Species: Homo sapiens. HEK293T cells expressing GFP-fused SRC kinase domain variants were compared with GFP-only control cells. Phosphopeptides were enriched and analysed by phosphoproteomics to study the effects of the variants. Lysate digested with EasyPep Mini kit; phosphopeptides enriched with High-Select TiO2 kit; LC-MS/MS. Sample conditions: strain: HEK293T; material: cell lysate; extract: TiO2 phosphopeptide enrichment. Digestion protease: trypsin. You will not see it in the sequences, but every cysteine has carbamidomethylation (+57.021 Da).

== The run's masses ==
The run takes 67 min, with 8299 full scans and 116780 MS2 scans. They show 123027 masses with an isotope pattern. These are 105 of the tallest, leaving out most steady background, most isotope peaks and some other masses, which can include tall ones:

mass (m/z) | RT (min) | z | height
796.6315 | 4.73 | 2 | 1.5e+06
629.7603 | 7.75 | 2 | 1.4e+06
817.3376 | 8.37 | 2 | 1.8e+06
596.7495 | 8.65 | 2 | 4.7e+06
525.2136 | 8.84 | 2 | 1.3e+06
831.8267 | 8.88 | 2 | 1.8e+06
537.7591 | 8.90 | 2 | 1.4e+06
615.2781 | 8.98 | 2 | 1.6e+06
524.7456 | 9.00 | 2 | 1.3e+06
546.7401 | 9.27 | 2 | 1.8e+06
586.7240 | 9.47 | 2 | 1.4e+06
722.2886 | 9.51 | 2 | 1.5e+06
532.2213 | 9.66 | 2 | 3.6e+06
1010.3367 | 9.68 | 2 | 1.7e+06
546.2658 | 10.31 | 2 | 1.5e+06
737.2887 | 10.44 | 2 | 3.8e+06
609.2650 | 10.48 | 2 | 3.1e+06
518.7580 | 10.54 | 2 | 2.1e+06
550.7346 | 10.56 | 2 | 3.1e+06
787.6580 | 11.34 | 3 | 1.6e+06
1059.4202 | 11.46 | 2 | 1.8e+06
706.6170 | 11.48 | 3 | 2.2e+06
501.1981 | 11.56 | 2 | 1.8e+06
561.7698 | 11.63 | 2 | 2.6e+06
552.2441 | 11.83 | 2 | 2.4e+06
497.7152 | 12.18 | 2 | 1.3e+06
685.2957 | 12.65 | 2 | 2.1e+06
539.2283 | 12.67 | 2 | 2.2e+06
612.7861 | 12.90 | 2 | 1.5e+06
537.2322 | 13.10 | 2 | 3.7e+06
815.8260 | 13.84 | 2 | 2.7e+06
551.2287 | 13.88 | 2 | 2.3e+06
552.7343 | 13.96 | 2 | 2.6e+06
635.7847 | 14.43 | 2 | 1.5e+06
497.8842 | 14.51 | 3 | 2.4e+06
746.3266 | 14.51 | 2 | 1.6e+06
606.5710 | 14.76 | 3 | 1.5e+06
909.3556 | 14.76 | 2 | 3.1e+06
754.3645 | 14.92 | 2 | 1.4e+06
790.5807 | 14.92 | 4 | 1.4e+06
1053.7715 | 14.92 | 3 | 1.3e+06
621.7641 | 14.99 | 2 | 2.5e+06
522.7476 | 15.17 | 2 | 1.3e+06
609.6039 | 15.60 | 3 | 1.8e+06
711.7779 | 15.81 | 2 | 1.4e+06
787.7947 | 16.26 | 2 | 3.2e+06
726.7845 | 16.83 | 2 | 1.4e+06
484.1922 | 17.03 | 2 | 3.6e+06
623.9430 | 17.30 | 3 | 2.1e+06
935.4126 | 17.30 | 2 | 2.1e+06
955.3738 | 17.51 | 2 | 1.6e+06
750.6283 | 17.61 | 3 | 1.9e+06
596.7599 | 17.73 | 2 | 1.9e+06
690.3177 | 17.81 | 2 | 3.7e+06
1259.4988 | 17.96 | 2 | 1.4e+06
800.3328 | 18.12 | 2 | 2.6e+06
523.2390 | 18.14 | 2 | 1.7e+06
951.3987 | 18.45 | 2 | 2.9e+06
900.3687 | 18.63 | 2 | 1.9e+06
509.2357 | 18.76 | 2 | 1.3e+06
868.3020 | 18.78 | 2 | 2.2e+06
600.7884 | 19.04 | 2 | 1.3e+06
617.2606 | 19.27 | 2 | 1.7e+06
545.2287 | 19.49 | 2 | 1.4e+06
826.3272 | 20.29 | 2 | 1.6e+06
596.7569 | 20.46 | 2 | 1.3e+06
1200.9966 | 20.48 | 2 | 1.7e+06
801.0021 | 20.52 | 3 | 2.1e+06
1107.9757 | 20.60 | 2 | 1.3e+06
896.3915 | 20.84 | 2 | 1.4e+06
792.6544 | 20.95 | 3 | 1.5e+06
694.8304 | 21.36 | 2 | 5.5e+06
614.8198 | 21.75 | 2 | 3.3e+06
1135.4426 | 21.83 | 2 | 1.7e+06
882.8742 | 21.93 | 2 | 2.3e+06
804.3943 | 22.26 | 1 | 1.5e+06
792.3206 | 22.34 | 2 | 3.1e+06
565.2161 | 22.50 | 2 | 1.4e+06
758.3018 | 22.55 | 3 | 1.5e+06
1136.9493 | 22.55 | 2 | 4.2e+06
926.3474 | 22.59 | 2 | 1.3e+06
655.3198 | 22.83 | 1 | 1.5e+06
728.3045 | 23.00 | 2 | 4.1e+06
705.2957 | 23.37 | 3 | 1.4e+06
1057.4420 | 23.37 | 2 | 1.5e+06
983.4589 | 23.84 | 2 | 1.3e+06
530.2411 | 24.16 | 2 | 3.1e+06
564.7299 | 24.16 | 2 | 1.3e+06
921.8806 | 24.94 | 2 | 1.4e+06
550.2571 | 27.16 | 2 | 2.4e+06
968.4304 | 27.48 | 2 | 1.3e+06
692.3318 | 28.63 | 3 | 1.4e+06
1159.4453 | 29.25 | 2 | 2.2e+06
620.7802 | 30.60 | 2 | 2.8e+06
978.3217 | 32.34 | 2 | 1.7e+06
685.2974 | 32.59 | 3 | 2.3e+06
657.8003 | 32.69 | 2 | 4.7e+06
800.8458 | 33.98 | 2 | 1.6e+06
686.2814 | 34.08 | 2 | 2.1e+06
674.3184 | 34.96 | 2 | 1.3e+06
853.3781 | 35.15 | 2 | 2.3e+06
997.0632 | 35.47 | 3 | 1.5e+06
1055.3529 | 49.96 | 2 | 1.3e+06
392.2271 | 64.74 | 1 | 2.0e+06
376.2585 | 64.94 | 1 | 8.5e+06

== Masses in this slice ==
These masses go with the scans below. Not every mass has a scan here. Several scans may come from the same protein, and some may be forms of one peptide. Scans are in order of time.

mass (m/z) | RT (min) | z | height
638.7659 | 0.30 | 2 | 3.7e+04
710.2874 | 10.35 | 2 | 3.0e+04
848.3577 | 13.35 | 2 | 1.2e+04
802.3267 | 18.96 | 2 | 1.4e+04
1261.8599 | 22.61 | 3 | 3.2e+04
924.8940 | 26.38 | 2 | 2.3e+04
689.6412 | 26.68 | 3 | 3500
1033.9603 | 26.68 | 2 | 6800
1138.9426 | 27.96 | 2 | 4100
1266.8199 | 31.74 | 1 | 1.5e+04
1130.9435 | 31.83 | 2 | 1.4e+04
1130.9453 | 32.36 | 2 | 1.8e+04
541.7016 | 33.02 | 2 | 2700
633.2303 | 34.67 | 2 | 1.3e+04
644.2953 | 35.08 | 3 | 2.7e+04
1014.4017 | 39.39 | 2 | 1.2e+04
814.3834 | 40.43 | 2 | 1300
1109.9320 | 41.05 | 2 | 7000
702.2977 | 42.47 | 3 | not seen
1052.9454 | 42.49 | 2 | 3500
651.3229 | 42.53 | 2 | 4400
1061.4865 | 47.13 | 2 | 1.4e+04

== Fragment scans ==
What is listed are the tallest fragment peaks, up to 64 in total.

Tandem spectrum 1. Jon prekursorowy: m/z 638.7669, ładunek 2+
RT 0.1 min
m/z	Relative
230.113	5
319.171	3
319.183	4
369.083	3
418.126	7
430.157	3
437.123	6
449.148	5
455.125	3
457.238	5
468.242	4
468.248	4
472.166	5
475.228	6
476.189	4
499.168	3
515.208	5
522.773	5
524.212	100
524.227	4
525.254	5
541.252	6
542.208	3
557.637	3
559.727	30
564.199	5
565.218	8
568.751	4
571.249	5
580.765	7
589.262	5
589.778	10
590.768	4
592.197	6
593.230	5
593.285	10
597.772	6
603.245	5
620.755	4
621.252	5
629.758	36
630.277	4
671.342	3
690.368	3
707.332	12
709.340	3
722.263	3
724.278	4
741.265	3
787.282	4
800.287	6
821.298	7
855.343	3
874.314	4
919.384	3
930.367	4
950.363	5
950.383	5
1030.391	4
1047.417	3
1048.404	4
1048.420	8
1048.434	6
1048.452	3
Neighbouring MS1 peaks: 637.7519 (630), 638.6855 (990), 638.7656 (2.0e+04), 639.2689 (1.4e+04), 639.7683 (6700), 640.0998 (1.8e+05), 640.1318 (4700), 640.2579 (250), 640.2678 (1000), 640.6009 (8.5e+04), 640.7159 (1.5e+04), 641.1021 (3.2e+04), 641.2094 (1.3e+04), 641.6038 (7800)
Proposed peptide: ASAPY(ph)NHHGSR, probability 99%
Interpreted peaks:
230.113	b3
319.171	y3
515.208	y8-H2O++
524.212	y8++
559.727	y9++
589.778	p-H3PO4++
593.285	y5
603.245	y10++
629.758	p-H2O++
707.332	y6
821.298	b7
950.363	y7
1030.391	y8-NH3
1047.417	y8

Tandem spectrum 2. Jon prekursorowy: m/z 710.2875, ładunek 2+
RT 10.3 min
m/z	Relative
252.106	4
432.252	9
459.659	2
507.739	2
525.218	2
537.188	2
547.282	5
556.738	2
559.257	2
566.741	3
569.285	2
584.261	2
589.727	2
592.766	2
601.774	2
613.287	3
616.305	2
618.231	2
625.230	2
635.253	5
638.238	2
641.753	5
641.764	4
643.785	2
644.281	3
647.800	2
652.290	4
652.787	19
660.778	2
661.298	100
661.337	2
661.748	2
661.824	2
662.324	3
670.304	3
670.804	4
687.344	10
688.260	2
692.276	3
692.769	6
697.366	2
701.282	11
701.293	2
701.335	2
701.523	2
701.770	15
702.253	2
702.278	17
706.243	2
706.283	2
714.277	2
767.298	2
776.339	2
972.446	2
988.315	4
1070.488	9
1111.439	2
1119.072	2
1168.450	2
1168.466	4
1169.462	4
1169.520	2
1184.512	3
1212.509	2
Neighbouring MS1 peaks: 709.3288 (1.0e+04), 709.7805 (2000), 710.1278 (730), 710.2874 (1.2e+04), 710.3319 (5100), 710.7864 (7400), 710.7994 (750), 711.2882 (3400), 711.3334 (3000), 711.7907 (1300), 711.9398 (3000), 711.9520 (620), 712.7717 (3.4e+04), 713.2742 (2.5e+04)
Proposed peptide: HNGPNDAS(ph)DGTVR, probability 99%
Interpreted peaks:
252.106	b2
432.252	y4
547.282	y5
592.766	y12-H3PO4++
616.305	y6-H3PO4
618.231	b6-NH3
635.253	b6
641.753	y12++
661.298	p-H3PO4++
687.344	y7-H3PO4
701.282	p-H2O++
701.770	p-NH3++
702.278	p-NH3++ M+1
706.283	b7
714.277	y6
767.298	y7-H2O
988.315	b9
1070.488	y11-H3PO4
1111.439	y10
1168.466	y11
1169.462	y11 M+1
1184.512	y12-H3PO4

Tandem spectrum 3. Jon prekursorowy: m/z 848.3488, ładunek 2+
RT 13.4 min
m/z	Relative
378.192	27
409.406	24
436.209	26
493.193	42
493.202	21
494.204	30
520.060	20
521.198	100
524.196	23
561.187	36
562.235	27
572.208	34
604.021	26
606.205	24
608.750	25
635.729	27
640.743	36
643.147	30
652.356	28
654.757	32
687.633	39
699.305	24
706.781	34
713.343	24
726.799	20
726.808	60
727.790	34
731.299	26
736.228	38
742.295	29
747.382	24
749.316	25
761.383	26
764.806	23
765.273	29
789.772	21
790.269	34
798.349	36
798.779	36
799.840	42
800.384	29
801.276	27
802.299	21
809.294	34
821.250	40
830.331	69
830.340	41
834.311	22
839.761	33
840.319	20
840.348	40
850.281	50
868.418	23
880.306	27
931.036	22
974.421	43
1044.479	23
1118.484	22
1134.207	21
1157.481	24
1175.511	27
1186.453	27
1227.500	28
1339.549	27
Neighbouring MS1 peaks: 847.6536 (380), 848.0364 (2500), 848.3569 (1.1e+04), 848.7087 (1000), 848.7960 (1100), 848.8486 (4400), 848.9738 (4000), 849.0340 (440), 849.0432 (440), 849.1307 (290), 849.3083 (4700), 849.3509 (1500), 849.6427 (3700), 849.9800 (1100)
Proposed peptide: NYENLDQLS(ph)YDNK, probability 40% / NYENLDQLSY(ph)DNK, probability 20%
Interpreted peaks for the leading candidate:
493.202	a4
521.198	b4
731.299	b6-H2O
749.316	b6
802.299	y6-NH3
1157.481	y9-H2O
1175.511	y9

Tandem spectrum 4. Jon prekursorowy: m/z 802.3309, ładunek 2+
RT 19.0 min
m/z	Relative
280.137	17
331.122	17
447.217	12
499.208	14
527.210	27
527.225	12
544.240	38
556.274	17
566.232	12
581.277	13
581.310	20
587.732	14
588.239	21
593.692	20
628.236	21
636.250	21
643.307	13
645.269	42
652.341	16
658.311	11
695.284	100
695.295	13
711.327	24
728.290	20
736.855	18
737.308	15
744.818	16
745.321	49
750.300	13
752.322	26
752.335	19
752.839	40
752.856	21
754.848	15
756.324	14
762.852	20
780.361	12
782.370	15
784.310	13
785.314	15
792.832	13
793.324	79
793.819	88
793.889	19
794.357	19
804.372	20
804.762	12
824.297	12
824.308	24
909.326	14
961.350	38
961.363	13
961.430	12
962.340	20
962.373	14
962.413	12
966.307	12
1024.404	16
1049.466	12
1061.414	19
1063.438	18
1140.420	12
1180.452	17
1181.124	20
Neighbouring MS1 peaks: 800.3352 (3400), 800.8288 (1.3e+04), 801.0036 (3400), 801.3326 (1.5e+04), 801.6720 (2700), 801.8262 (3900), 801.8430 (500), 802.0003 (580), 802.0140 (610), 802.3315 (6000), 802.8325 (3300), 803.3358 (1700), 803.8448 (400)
Proposed peptide: DVTNNVHY(ph)ENYR, probability 90% / DVTNNVHYENY(ph)R, probability 10%
Interpreted peaks for the leading candidate:
527.210	b5-NH3
544.240	b5
581.277	y4
587.732	y8++
636.250	y9-NH3++
643.307	b6
695.284	y10++
744.818	y11++
780.361	b7
793.324	p-H2O++
793.819	p-NH3++
824.297	y5
961.350	y6

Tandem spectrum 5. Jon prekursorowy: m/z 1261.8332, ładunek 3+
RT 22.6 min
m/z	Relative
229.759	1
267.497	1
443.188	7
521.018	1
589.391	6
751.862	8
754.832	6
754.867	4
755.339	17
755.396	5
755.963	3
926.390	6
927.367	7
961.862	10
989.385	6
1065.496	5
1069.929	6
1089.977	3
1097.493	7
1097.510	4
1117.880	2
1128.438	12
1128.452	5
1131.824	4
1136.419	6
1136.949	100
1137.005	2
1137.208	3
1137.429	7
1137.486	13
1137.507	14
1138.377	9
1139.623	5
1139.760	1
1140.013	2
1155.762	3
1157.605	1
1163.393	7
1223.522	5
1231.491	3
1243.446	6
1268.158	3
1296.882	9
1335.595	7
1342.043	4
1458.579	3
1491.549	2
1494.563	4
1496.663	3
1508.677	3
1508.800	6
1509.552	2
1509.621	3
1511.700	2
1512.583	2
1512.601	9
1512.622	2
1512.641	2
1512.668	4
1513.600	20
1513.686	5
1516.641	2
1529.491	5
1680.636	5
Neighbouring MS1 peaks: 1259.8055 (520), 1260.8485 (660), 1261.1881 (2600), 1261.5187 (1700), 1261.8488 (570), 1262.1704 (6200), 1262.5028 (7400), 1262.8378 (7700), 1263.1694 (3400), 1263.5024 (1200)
Proposed peptide: no confident match

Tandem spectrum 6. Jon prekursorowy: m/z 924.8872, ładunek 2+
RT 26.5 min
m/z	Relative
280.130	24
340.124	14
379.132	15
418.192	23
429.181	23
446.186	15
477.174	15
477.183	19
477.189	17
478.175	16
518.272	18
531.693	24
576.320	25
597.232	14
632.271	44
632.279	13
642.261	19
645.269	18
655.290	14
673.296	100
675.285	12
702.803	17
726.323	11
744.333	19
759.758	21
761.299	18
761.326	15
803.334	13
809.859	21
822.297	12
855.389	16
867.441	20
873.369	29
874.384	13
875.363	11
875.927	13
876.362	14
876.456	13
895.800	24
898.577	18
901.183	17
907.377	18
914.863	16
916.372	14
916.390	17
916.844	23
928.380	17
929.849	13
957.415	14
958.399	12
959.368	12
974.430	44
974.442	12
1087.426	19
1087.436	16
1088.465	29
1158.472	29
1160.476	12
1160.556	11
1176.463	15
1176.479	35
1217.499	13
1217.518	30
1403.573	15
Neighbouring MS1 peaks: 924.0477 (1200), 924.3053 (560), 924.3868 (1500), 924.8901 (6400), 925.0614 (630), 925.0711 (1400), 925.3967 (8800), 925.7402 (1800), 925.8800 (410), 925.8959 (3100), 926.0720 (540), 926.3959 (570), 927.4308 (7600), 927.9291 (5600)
Proposed peptide: TESQWENTEAPVSY(ph)K, probability 99%
Interpreted peaks:
418.192	a4
446.186	b4
477.174	y3
632.271	b5
655.290	y5-H2O
673.296	y5
726.323	y6-H2O
744.333	y6
761.299	b6
809.859	y13++
873.369	y7
875.363	b7
916.372	p-NH3++
957.415	y8-NH3
958.399	b8-H2O
959.368	b8-NH3
974.430	y8
1087.436	b9-H2O
1088.465	y9
1158.472	b10-H2O
1176.479	b10
1217.499	y10
1403.573	y11

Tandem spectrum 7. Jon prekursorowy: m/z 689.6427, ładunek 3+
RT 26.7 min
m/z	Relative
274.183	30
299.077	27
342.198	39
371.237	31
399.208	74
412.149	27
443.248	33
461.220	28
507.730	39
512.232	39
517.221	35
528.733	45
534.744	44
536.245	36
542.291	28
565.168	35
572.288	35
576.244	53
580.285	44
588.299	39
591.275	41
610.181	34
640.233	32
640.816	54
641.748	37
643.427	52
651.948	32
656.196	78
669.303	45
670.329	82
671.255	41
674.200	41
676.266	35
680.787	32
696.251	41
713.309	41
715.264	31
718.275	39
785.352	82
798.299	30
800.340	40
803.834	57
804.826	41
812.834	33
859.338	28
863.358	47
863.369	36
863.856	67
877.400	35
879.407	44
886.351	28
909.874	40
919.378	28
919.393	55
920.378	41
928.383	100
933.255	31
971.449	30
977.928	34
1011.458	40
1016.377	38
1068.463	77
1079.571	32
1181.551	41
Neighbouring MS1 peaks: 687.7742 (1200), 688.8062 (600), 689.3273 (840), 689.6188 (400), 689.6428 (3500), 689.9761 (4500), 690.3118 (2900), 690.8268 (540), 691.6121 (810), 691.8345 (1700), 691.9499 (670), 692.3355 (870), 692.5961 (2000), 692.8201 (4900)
Proposed peptide: IVETEAY(ph)LGPEDEAAHSR, probability 99%
Interpreted peaks:
342.198	b3
399.208	y3
443.248	b4
534.744	y10++
572.288	b5
591.275	y11++
651.948	y17+++
670.329	y6
785.352	y7
803.834	y14-H2O++
812.834	y14++
863.358	y15++
863.856	y15++ M+1
886.351	b7
919.378	y16-NH3++
1011.458	y9
1068.463	y10
1181.551	y11

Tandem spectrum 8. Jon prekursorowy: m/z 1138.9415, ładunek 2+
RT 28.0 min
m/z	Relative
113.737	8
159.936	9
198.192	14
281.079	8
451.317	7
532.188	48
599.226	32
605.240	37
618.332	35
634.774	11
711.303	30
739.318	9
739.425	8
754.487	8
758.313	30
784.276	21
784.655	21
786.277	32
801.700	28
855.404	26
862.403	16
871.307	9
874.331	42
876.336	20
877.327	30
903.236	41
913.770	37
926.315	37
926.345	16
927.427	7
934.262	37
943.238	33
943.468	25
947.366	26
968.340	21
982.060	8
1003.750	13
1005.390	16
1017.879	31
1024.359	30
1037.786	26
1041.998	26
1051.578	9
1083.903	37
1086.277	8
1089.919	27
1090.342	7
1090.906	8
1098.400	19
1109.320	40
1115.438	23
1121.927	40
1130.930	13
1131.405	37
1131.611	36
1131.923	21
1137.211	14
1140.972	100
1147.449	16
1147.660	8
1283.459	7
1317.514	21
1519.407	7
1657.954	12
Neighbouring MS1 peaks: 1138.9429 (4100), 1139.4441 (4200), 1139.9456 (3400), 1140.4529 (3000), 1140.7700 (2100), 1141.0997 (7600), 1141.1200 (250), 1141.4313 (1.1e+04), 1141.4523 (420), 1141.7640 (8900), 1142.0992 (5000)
Proposed peptide: M(ox)GMGNNYSGGYGTPDGLGGY(ph)GR, probability 35% / MGM(ox)GNNYSGGYGTPDGLGGY(ph)GR, probability 20%
Interpreted peaks for the leading candidate:
532.188	y4
784.276	b7
871.307	b8
874.331	y8
968.340	b10-NH3
1131.405	b11-NH3

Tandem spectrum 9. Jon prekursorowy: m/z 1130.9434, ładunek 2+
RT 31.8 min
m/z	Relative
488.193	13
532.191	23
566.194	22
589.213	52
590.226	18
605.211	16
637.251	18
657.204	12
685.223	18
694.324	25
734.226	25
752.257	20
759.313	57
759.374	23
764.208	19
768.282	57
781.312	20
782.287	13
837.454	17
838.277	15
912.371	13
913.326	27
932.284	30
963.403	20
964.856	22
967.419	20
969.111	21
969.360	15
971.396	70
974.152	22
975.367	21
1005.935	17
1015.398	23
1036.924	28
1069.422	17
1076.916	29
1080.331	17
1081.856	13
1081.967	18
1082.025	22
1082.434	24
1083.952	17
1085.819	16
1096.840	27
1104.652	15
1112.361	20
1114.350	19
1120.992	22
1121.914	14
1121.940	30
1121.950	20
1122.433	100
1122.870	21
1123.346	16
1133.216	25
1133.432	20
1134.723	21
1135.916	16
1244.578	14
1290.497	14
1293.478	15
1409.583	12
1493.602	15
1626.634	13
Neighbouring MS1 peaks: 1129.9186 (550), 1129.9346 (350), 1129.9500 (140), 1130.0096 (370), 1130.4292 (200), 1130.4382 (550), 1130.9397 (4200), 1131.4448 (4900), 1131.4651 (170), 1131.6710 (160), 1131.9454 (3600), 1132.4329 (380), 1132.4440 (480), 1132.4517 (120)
Proposed peptide: MGMGNNYSGGYGTPDGLGGY(ph)GR, probability 90%
Interpreted peaks:
532.191	y4
589.213	y5
605.211	b6
759.313	y7
768.282	b7
838.277	b8-NH3
969.360	b10
971.396	y9
1036.924	y20++
1081.967	p-H3PO4++
1121.940	p-H2O++
1122.433	p-NH3++
1290.497	b13
1493.602	y15

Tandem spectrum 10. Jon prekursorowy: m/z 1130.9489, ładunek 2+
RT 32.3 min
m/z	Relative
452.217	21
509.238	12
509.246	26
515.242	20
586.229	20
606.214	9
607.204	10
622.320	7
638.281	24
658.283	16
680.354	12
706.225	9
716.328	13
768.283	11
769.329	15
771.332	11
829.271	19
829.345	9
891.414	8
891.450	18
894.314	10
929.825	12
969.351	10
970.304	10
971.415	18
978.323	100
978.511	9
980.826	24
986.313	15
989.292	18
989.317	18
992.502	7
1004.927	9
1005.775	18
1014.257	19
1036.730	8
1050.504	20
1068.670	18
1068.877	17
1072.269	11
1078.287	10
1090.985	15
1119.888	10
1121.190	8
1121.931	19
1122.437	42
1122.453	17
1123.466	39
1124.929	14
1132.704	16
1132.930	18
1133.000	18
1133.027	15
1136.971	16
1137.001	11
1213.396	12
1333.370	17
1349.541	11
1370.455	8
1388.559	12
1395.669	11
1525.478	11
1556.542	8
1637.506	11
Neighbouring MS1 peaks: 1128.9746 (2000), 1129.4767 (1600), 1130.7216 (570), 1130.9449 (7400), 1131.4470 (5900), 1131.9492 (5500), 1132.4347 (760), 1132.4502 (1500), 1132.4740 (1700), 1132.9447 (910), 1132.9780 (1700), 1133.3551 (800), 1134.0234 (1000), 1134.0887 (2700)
Proposed peptide: MGMGNNYSGGYGT(ph)PDGLGGYGR, probability 60% / MGMGNNYSGGY(ph)GTPDGLGGYGR, probability 30%
Interpreted peaks for the leading candidate:
452.217	y4
509.246	y5
622.320	y6
768.283	b7
891.414	y9
894.314	b9-H2O
969.351	b10
1121.931	p-H2O++
1122.437	p-NH3++
1349.541	y13
1370.455	b13
1388.559	y14-H2O

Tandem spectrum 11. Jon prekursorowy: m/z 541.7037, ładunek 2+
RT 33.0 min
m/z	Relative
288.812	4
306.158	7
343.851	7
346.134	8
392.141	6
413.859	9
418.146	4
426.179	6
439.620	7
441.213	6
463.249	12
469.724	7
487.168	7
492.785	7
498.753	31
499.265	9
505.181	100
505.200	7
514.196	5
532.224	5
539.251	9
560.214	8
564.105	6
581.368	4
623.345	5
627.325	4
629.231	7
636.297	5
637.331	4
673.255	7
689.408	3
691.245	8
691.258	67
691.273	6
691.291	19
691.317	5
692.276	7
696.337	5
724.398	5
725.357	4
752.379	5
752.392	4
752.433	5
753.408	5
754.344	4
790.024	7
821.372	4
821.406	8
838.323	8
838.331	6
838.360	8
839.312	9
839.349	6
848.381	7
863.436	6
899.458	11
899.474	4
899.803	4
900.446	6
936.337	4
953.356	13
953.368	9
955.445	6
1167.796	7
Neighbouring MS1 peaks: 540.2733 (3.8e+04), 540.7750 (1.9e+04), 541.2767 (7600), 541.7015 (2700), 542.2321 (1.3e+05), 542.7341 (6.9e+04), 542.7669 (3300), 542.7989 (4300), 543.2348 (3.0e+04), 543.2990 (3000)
Proposed peptide: EDFWSY(ph)R, probability 99%
Interpreted peaks:
346.134	y4++
392.141	b3
418.146	y2
487.168	y3-H2O
505.181	y3
560.214	b4-H2O
673.255	y4-H2O
691.258	y4
838.331	y5
936.337	y6-NH3
953.356	y6

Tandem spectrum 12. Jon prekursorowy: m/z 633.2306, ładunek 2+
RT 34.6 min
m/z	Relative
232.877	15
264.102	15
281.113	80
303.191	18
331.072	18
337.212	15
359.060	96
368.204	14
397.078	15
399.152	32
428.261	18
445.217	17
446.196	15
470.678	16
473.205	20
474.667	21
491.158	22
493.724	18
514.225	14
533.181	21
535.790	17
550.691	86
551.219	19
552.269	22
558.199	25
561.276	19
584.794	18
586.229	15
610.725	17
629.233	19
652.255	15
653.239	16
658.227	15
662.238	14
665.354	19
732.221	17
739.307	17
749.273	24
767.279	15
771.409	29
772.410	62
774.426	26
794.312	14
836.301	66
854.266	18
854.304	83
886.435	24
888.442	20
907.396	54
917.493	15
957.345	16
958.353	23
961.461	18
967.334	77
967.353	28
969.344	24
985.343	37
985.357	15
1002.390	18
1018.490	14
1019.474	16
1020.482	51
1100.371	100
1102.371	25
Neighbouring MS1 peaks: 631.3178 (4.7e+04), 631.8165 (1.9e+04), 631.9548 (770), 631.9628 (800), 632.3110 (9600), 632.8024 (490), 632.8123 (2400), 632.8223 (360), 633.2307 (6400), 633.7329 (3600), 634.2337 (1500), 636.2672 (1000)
Proposed peptide: DY(ph)LAHSSMDF, probability 99%
Interpreted peaks:
281.113	y2
331.072	a2
359.060	b2
550.691	b9++
662.238	b5-H2O
749.273	b6-H2O
767.279	b6
794.312	y7
836.301	b7-H2O
854.304	b7
907.396	y8
967.334	b8-H2O
985.343	b8
1100.371	b9

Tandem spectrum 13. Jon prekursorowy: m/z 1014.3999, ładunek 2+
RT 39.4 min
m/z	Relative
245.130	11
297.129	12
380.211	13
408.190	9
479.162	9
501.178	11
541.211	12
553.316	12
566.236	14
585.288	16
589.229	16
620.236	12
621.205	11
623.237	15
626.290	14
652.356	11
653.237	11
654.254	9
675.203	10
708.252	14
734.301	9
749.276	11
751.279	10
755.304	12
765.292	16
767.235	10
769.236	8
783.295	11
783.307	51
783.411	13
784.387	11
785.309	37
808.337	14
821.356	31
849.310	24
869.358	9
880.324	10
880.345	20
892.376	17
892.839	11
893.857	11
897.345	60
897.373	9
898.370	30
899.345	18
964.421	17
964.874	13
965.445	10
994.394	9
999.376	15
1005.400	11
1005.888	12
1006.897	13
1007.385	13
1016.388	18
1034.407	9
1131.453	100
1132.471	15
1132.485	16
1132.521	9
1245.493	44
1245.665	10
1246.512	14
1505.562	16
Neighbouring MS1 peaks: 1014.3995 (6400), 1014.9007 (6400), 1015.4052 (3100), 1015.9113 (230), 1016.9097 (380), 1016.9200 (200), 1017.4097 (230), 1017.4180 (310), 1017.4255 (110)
Proposed peptide: MLYDMENPPADEY(ph)FGR, probability 99%
Interpreted peaks:
245.130	b2
408.190	b3
566.236	y9++
654.254	b5
751.279	y5
755.304	a6
765.292	b6-H2O
783.307	b6
880.324	b7-NH3
897.345	b7
994.394	b8
1005.400	p-H2O++
1005.888	p-NH3++
1016.388	y8-H2O
1034.407	y8
1131.453	y9
1245.493	y10
1505.562	y12

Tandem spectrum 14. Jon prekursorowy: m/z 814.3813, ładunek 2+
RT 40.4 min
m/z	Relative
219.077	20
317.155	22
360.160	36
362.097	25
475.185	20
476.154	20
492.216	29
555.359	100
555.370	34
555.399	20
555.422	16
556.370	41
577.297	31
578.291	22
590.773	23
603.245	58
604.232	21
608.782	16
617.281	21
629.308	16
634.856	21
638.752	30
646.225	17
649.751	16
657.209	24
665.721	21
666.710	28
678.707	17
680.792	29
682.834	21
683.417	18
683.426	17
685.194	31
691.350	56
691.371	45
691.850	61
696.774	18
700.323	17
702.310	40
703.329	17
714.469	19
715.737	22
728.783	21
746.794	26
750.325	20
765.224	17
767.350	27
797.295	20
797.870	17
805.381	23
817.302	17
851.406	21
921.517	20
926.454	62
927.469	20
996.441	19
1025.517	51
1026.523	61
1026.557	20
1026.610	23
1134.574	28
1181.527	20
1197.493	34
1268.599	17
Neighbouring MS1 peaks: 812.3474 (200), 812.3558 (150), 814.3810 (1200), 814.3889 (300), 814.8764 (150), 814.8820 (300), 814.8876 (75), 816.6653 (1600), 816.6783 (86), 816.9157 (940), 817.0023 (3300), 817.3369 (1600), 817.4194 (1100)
Proposed peptide: DMLDQVY(ph)QPLAVR, probability 99%
Interpreted peaks:
219.077	a2
360.160	b3
475.185	b4
555.359	y5
577.297	y9++
603.245	b5
682.834	y11-NH3++
683.417	y6
691.350	y11++
691.850	y11++ M+1
702.310	b6
805.381	p-H2O++
926.454	y7
1025.517	y8
1026.523	y8 M+1
1268.599	y10

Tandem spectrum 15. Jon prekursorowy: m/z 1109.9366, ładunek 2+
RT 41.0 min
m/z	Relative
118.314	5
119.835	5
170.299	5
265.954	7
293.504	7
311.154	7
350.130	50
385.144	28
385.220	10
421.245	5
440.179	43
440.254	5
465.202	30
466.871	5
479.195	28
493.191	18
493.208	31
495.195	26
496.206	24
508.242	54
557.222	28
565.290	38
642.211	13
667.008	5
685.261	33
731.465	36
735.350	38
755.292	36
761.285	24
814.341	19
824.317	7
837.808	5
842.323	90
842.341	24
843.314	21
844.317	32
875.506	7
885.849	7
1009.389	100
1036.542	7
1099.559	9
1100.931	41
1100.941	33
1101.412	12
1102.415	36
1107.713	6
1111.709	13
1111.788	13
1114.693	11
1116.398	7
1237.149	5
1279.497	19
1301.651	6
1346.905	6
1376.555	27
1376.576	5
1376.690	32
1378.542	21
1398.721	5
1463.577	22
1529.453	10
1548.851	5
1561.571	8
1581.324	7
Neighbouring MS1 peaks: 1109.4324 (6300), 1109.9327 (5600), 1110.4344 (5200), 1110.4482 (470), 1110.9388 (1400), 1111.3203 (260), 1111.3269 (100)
Proposed peptide: AEYEFDSPY(ph)WDDISDSAK via the M+1 peak, probability 45%
Interpreted peaks:
465.202	a4
493.191	b4
735.350	y7
755.292	b6
824.317	b7-H2O
842.323	b7
1009.389	y16++
1100.931	p-NH3++
1279.497	y10
1376.555	y11
1463.577	y12
1561.571	y13-NH3

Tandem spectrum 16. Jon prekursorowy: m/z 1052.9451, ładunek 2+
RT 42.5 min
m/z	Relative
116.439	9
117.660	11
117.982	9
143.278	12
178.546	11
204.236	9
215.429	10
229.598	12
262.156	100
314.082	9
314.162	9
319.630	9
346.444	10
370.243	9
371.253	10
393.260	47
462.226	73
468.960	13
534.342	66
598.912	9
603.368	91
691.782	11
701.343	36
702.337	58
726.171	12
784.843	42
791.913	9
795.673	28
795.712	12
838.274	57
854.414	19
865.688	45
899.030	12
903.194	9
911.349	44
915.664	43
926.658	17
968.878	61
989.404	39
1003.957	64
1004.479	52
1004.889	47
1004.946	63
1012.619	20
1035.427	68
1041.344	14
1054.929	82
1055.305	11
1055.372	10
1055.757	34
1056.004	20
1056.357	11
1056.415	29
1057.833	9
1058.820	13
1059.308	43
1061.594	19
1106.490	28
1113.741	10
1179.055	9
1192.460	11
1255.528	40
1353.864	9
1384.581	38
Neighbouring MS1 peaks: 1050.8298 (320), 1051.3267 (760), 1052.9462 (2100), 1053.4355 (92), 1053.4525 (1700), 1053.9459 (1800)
Proposed peptide: GILHLS(ph)PDVY(ph)QEMEASR, probability 90%
Interpreted peaks:
262.156	y2
462.226	y4
534.342	b5
603.368	b6-H3PO4
701.343	b6
911.349	y14++
1003.957	p-H3PO4++
1192.460	y9
1255.528	b10

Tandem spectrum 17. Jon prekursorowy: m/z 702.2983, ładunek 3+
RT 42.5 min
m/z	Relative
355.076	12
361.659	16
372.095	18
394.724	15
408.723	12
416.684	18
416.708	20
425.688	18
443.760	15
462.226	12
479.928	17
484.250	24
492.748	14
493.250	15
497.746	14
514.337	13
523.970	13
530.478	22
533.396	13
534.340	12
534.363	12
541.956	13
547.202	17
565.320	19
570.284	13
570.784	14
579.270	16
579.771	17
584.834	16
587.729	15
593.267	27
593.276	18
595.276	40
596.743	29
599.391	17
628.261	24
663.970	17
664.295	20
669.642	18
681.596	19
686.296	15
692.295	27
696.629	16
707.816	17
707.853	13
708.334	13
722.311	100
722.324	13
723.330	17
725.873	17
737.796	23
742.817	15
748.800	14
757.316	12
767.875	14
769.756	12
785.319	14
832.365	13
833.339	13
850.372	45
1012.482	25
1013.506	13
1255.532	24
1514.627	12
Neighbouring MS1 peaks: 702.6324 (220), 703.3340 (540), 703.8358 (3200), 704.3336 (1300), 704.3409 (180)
The same neutral mass as scan 16, at another charge and at about the same time. Shared peaks include scan 16's b5, b10 and y4.
Proposed peptide: GILHLS(ph)PDVY(ph)QEMEASR, probability 90%
Interpreted peaks:
361.659	y6++
372.095	int. Y(ph)Q
416.684	y7-H2O++
425.688	y7++
462.226	y4
497.746	b9-H2O++
534.340	b5
547.202	y8++
579.270	b10-H3PO4++
579.771	b10-H3PO4++ M+1
587.729	y9-H2O++
593.267	y5
596.743	y9++
628.261	b10++
669.642	p-H3PO4+++
692.295	b11++
696.629	p-NH3+++
707.816	b12-H3PO4++
722.311	y6
832.365	y7-H2O
833.339	y7-NH3
850.372	y7
1012.482	b9
1255.532	b10

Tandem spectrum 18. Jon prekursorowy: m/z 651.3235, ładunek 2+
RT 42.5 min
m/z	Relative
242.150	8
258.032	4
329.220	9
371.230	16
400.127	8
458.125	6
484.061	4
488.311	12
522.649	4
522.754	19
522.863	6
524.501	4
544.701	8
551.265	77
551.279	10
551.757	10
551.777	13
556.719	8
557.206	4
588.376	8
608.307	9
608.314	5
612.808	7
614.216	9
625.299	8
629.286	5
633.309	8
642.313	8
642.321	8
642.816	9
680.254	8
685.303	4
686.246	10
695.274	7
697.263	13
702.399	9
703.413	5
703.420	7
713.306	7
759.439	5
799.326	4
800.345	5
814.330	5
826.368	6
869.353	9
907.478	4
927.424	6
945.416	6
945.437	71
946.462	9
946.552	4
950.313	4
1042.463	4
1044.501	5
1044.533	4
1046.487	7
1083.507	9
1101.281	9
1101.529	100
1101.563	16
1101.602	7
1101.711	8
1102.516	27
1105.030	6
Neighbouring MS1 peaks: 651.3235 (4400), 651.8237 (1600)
Proposed peptide: SIGVY(ph)DVVELK, probability 99%
Interpreted peaks:
371.230	y3-H2O
400.127	int. GVY(ph)
488.311	y4
522.754	y8++
551.265	y9++
642.321	p-H2O++
642.816	p-NH3++
697.263	b6-H2O
702.399	y6
814.330	b7
927.424	y7-H2O
945.437	y7
1042.463	b9
1044.501	y8
1083.507	y9-H2O
1101.529	y9

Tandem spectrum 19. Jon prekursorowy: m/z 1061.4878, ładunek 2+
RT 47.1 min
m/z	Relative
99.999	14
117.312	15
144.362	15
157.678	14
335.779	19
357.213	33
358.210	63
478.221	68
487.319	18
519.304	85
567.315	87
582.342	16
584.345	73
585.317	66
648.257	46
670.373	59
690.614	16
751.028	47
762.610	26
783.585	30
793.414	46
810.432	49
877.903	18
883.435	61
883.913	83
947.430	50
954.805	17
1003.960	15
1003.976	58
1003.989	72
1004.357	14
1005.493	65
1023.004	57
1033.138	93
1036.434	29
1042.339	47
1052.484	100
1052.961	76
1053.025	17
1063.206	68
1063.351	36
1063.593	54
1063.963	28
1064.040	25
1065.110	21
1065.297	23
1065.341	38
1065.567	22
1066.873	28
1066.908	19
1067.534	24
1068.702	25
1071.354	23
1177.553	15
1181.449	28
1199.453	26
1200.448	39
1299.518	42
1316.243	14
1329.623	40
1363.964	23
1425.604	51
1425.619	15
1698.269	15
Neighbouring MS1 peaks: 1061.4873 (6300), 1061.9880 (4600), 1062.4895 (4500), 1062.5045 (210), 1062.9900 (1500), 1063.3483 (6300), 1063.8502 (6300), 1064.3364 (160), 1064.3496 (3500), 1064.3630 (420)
Proposed peptide: DLKPENLLY(ph)YSLDEDSK, probability 60% / DLKPENLLYY(ph)SLDEDSK, probability 35%
Interpreted peaks for the leading candidate:
357.213	b3
478.221	y4
567.315	int. PENLL
648.257	y10-NH3++
793.414	b7-NH3
810.432	b7
947.430	y15++
1003.976	y16++
1052.484	p-H2O++
1052.961	p-NH3++
1181.449	y9-H2O
1199.453	y9
1329.623	b10
1425.619	y11

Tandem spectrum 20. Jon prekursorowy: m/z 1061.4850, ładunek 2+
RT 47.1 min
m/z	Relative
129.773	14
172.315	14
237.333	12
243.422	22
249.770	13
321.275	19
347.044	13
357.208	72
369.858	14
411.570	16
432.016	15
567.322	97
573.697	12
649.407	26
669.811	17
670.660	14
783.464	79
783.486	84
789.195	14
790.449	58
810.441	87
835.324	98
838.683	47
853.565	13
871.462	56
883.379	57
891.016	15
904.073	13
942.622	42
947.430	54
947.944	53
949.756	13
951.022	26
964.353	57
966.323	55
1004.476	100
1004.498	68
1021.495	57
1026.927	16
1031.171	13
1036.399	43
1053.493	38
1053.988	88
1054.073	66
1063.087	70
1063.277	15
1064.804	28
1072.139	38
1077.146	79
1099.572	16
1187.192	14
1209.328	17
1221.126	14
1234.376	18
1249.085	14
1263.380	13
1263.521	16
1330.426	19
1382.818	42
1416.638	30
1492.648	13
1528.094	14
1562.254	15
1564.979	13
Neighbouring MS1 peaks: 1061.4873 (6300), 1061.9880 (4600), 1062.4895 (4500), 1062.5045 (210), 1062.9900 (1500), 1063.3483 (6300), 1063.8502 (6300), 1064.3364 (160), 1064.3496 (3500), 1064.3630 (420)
Proposed peptide: DLKPENLLYY(ph)SLDEDSK, probability 55% / DLKPENLLY(ph)YSLDEDSK, probability 30%
Interpreted peaks for the leading candidate:
357.208	b3
810.441	b7
883.379	y14++
947.430	y15++
1036.399	y8
1416.638	b11

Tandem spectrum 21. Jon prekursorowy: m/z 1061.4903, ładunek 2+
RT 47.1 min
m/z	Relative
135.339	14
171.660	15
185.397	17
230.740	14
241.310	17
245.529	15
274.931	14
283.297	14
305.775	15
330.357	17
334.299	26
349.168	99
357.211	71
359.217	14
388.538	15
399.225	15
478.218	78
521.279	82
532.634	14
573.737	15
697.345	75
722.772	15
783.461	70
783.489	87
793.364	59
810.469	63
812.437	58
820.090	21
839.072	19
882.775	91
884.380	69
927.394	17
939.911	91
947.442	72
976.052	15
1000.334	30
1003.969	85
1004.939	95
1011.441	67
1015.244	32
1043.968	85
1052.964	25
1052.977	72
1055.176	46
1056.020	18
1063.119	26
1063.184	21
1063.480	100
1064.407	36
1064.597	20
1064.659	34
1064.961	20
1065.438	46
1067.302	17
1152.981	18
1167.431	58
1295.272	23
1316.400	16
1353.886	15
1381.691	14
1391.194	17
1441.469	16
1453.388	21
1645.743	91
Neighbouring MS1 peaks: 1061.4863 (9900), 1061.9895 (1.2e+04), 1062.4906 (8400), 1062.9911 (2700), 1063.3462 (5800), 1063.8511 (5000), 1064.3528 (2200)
Proposed peptide: DLKPENLLY(ph)YSLDEDSK, probability 60% / DLKPENLLYY(ph)SLDEDSK, probability 30%
Interpreted peaks for the leading candidate:
349.168	y3
357.211	b3
478.218	y4
697.345	b6
793.364	y7
947.442	y15++
1003.969	y16++
1052.977	p-NH3++

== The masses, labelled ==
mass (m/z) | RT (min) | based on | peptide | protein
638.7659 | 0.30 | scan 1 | ASAPY(ph)NHHGSR | CPSF7
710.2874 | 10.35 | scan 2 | HNGPNDAS(ph)DGTVR | HNRNPH3
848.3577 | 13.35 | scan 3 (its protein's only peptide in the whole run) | NYENLDQLS(ph)YDNK (only a guess) | GRIN1, if the peptide is right (rests on one peptide)
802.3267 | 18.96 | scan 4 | DVTNNVHY(ph)ENYR (site uncertain) | SEPTIN7
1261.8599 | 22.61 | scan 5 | unassigned | -
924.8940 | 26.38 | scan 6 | TESQWENTEAPVSY(ph)K | ZKSCAN4
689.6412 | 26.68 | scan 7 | IVETEAY(ph)LGPEDEAAHSR | MPG
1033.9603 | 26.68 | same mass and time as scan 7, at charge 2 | IVETEAY(ph)LGPEDEAAHSR | MPG
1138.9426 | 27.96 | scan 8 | M(ox)GMGNNYSGGYGTPDGLGGY(ph)GR (only a guess) | HNRNPH3, if the peptide is right
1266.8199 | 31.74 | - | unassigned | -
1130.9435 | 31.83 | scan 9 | MGMGNNYSGGYGTPDGLGGY(ph)GR | HNRNPH3
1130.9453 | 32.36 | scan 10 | MGMGNNYSGGYGT(ph)PDGLGGYGR (site uncertain) | HNRNPH3
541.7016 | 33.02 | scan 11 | EDFWSY(ph)R | RADX
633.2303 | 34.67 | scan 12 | DY(ph)LAHSSMDF | DDX41
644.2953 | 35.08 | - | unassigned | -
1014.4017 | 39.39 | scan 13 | MLYDMENPPADEY(ph)FGR | LPP
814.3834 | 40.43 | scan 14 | DMLDQVY(ph)QPLAVR | TANGO6
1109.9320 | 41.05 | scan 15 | AEYEFDSPY(ph)WDDISDSAK via the M+1 peak (only a guess) | CAMK1 (or a close relative), if the peptide is right
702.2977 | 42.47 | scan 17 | GILHLS(ph)PDVY(ph)QEMEASR | STAU2
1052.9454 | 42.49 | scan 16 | GILHLS(ph)PDVY(ph)QEMEASR | STAU2
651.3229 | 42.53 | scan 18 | SIGVY(ph)DVVELK | CPSF7
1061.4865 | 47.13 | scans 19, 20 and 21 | DLKPENLLY(ph)YSLDEDSK (site uncertain) | CAMK1

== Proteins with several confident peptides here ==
- Scans 1 and 18: 2 peptides of Cleavage and polyadenylation specificity factor subunit 7 (CPSF7, Q8N684). These scans cover residues 104-114 and 313-323 of its 471 residues.
- Scans 2, 9 and 10: 2 peptides of Heterogeneous nuclear ribonucleoprotein H3 (HNRNPH3, P31942). These scans cover residues 7-19 and 302-323 of its 346 residues. Scan 8 may belong here too.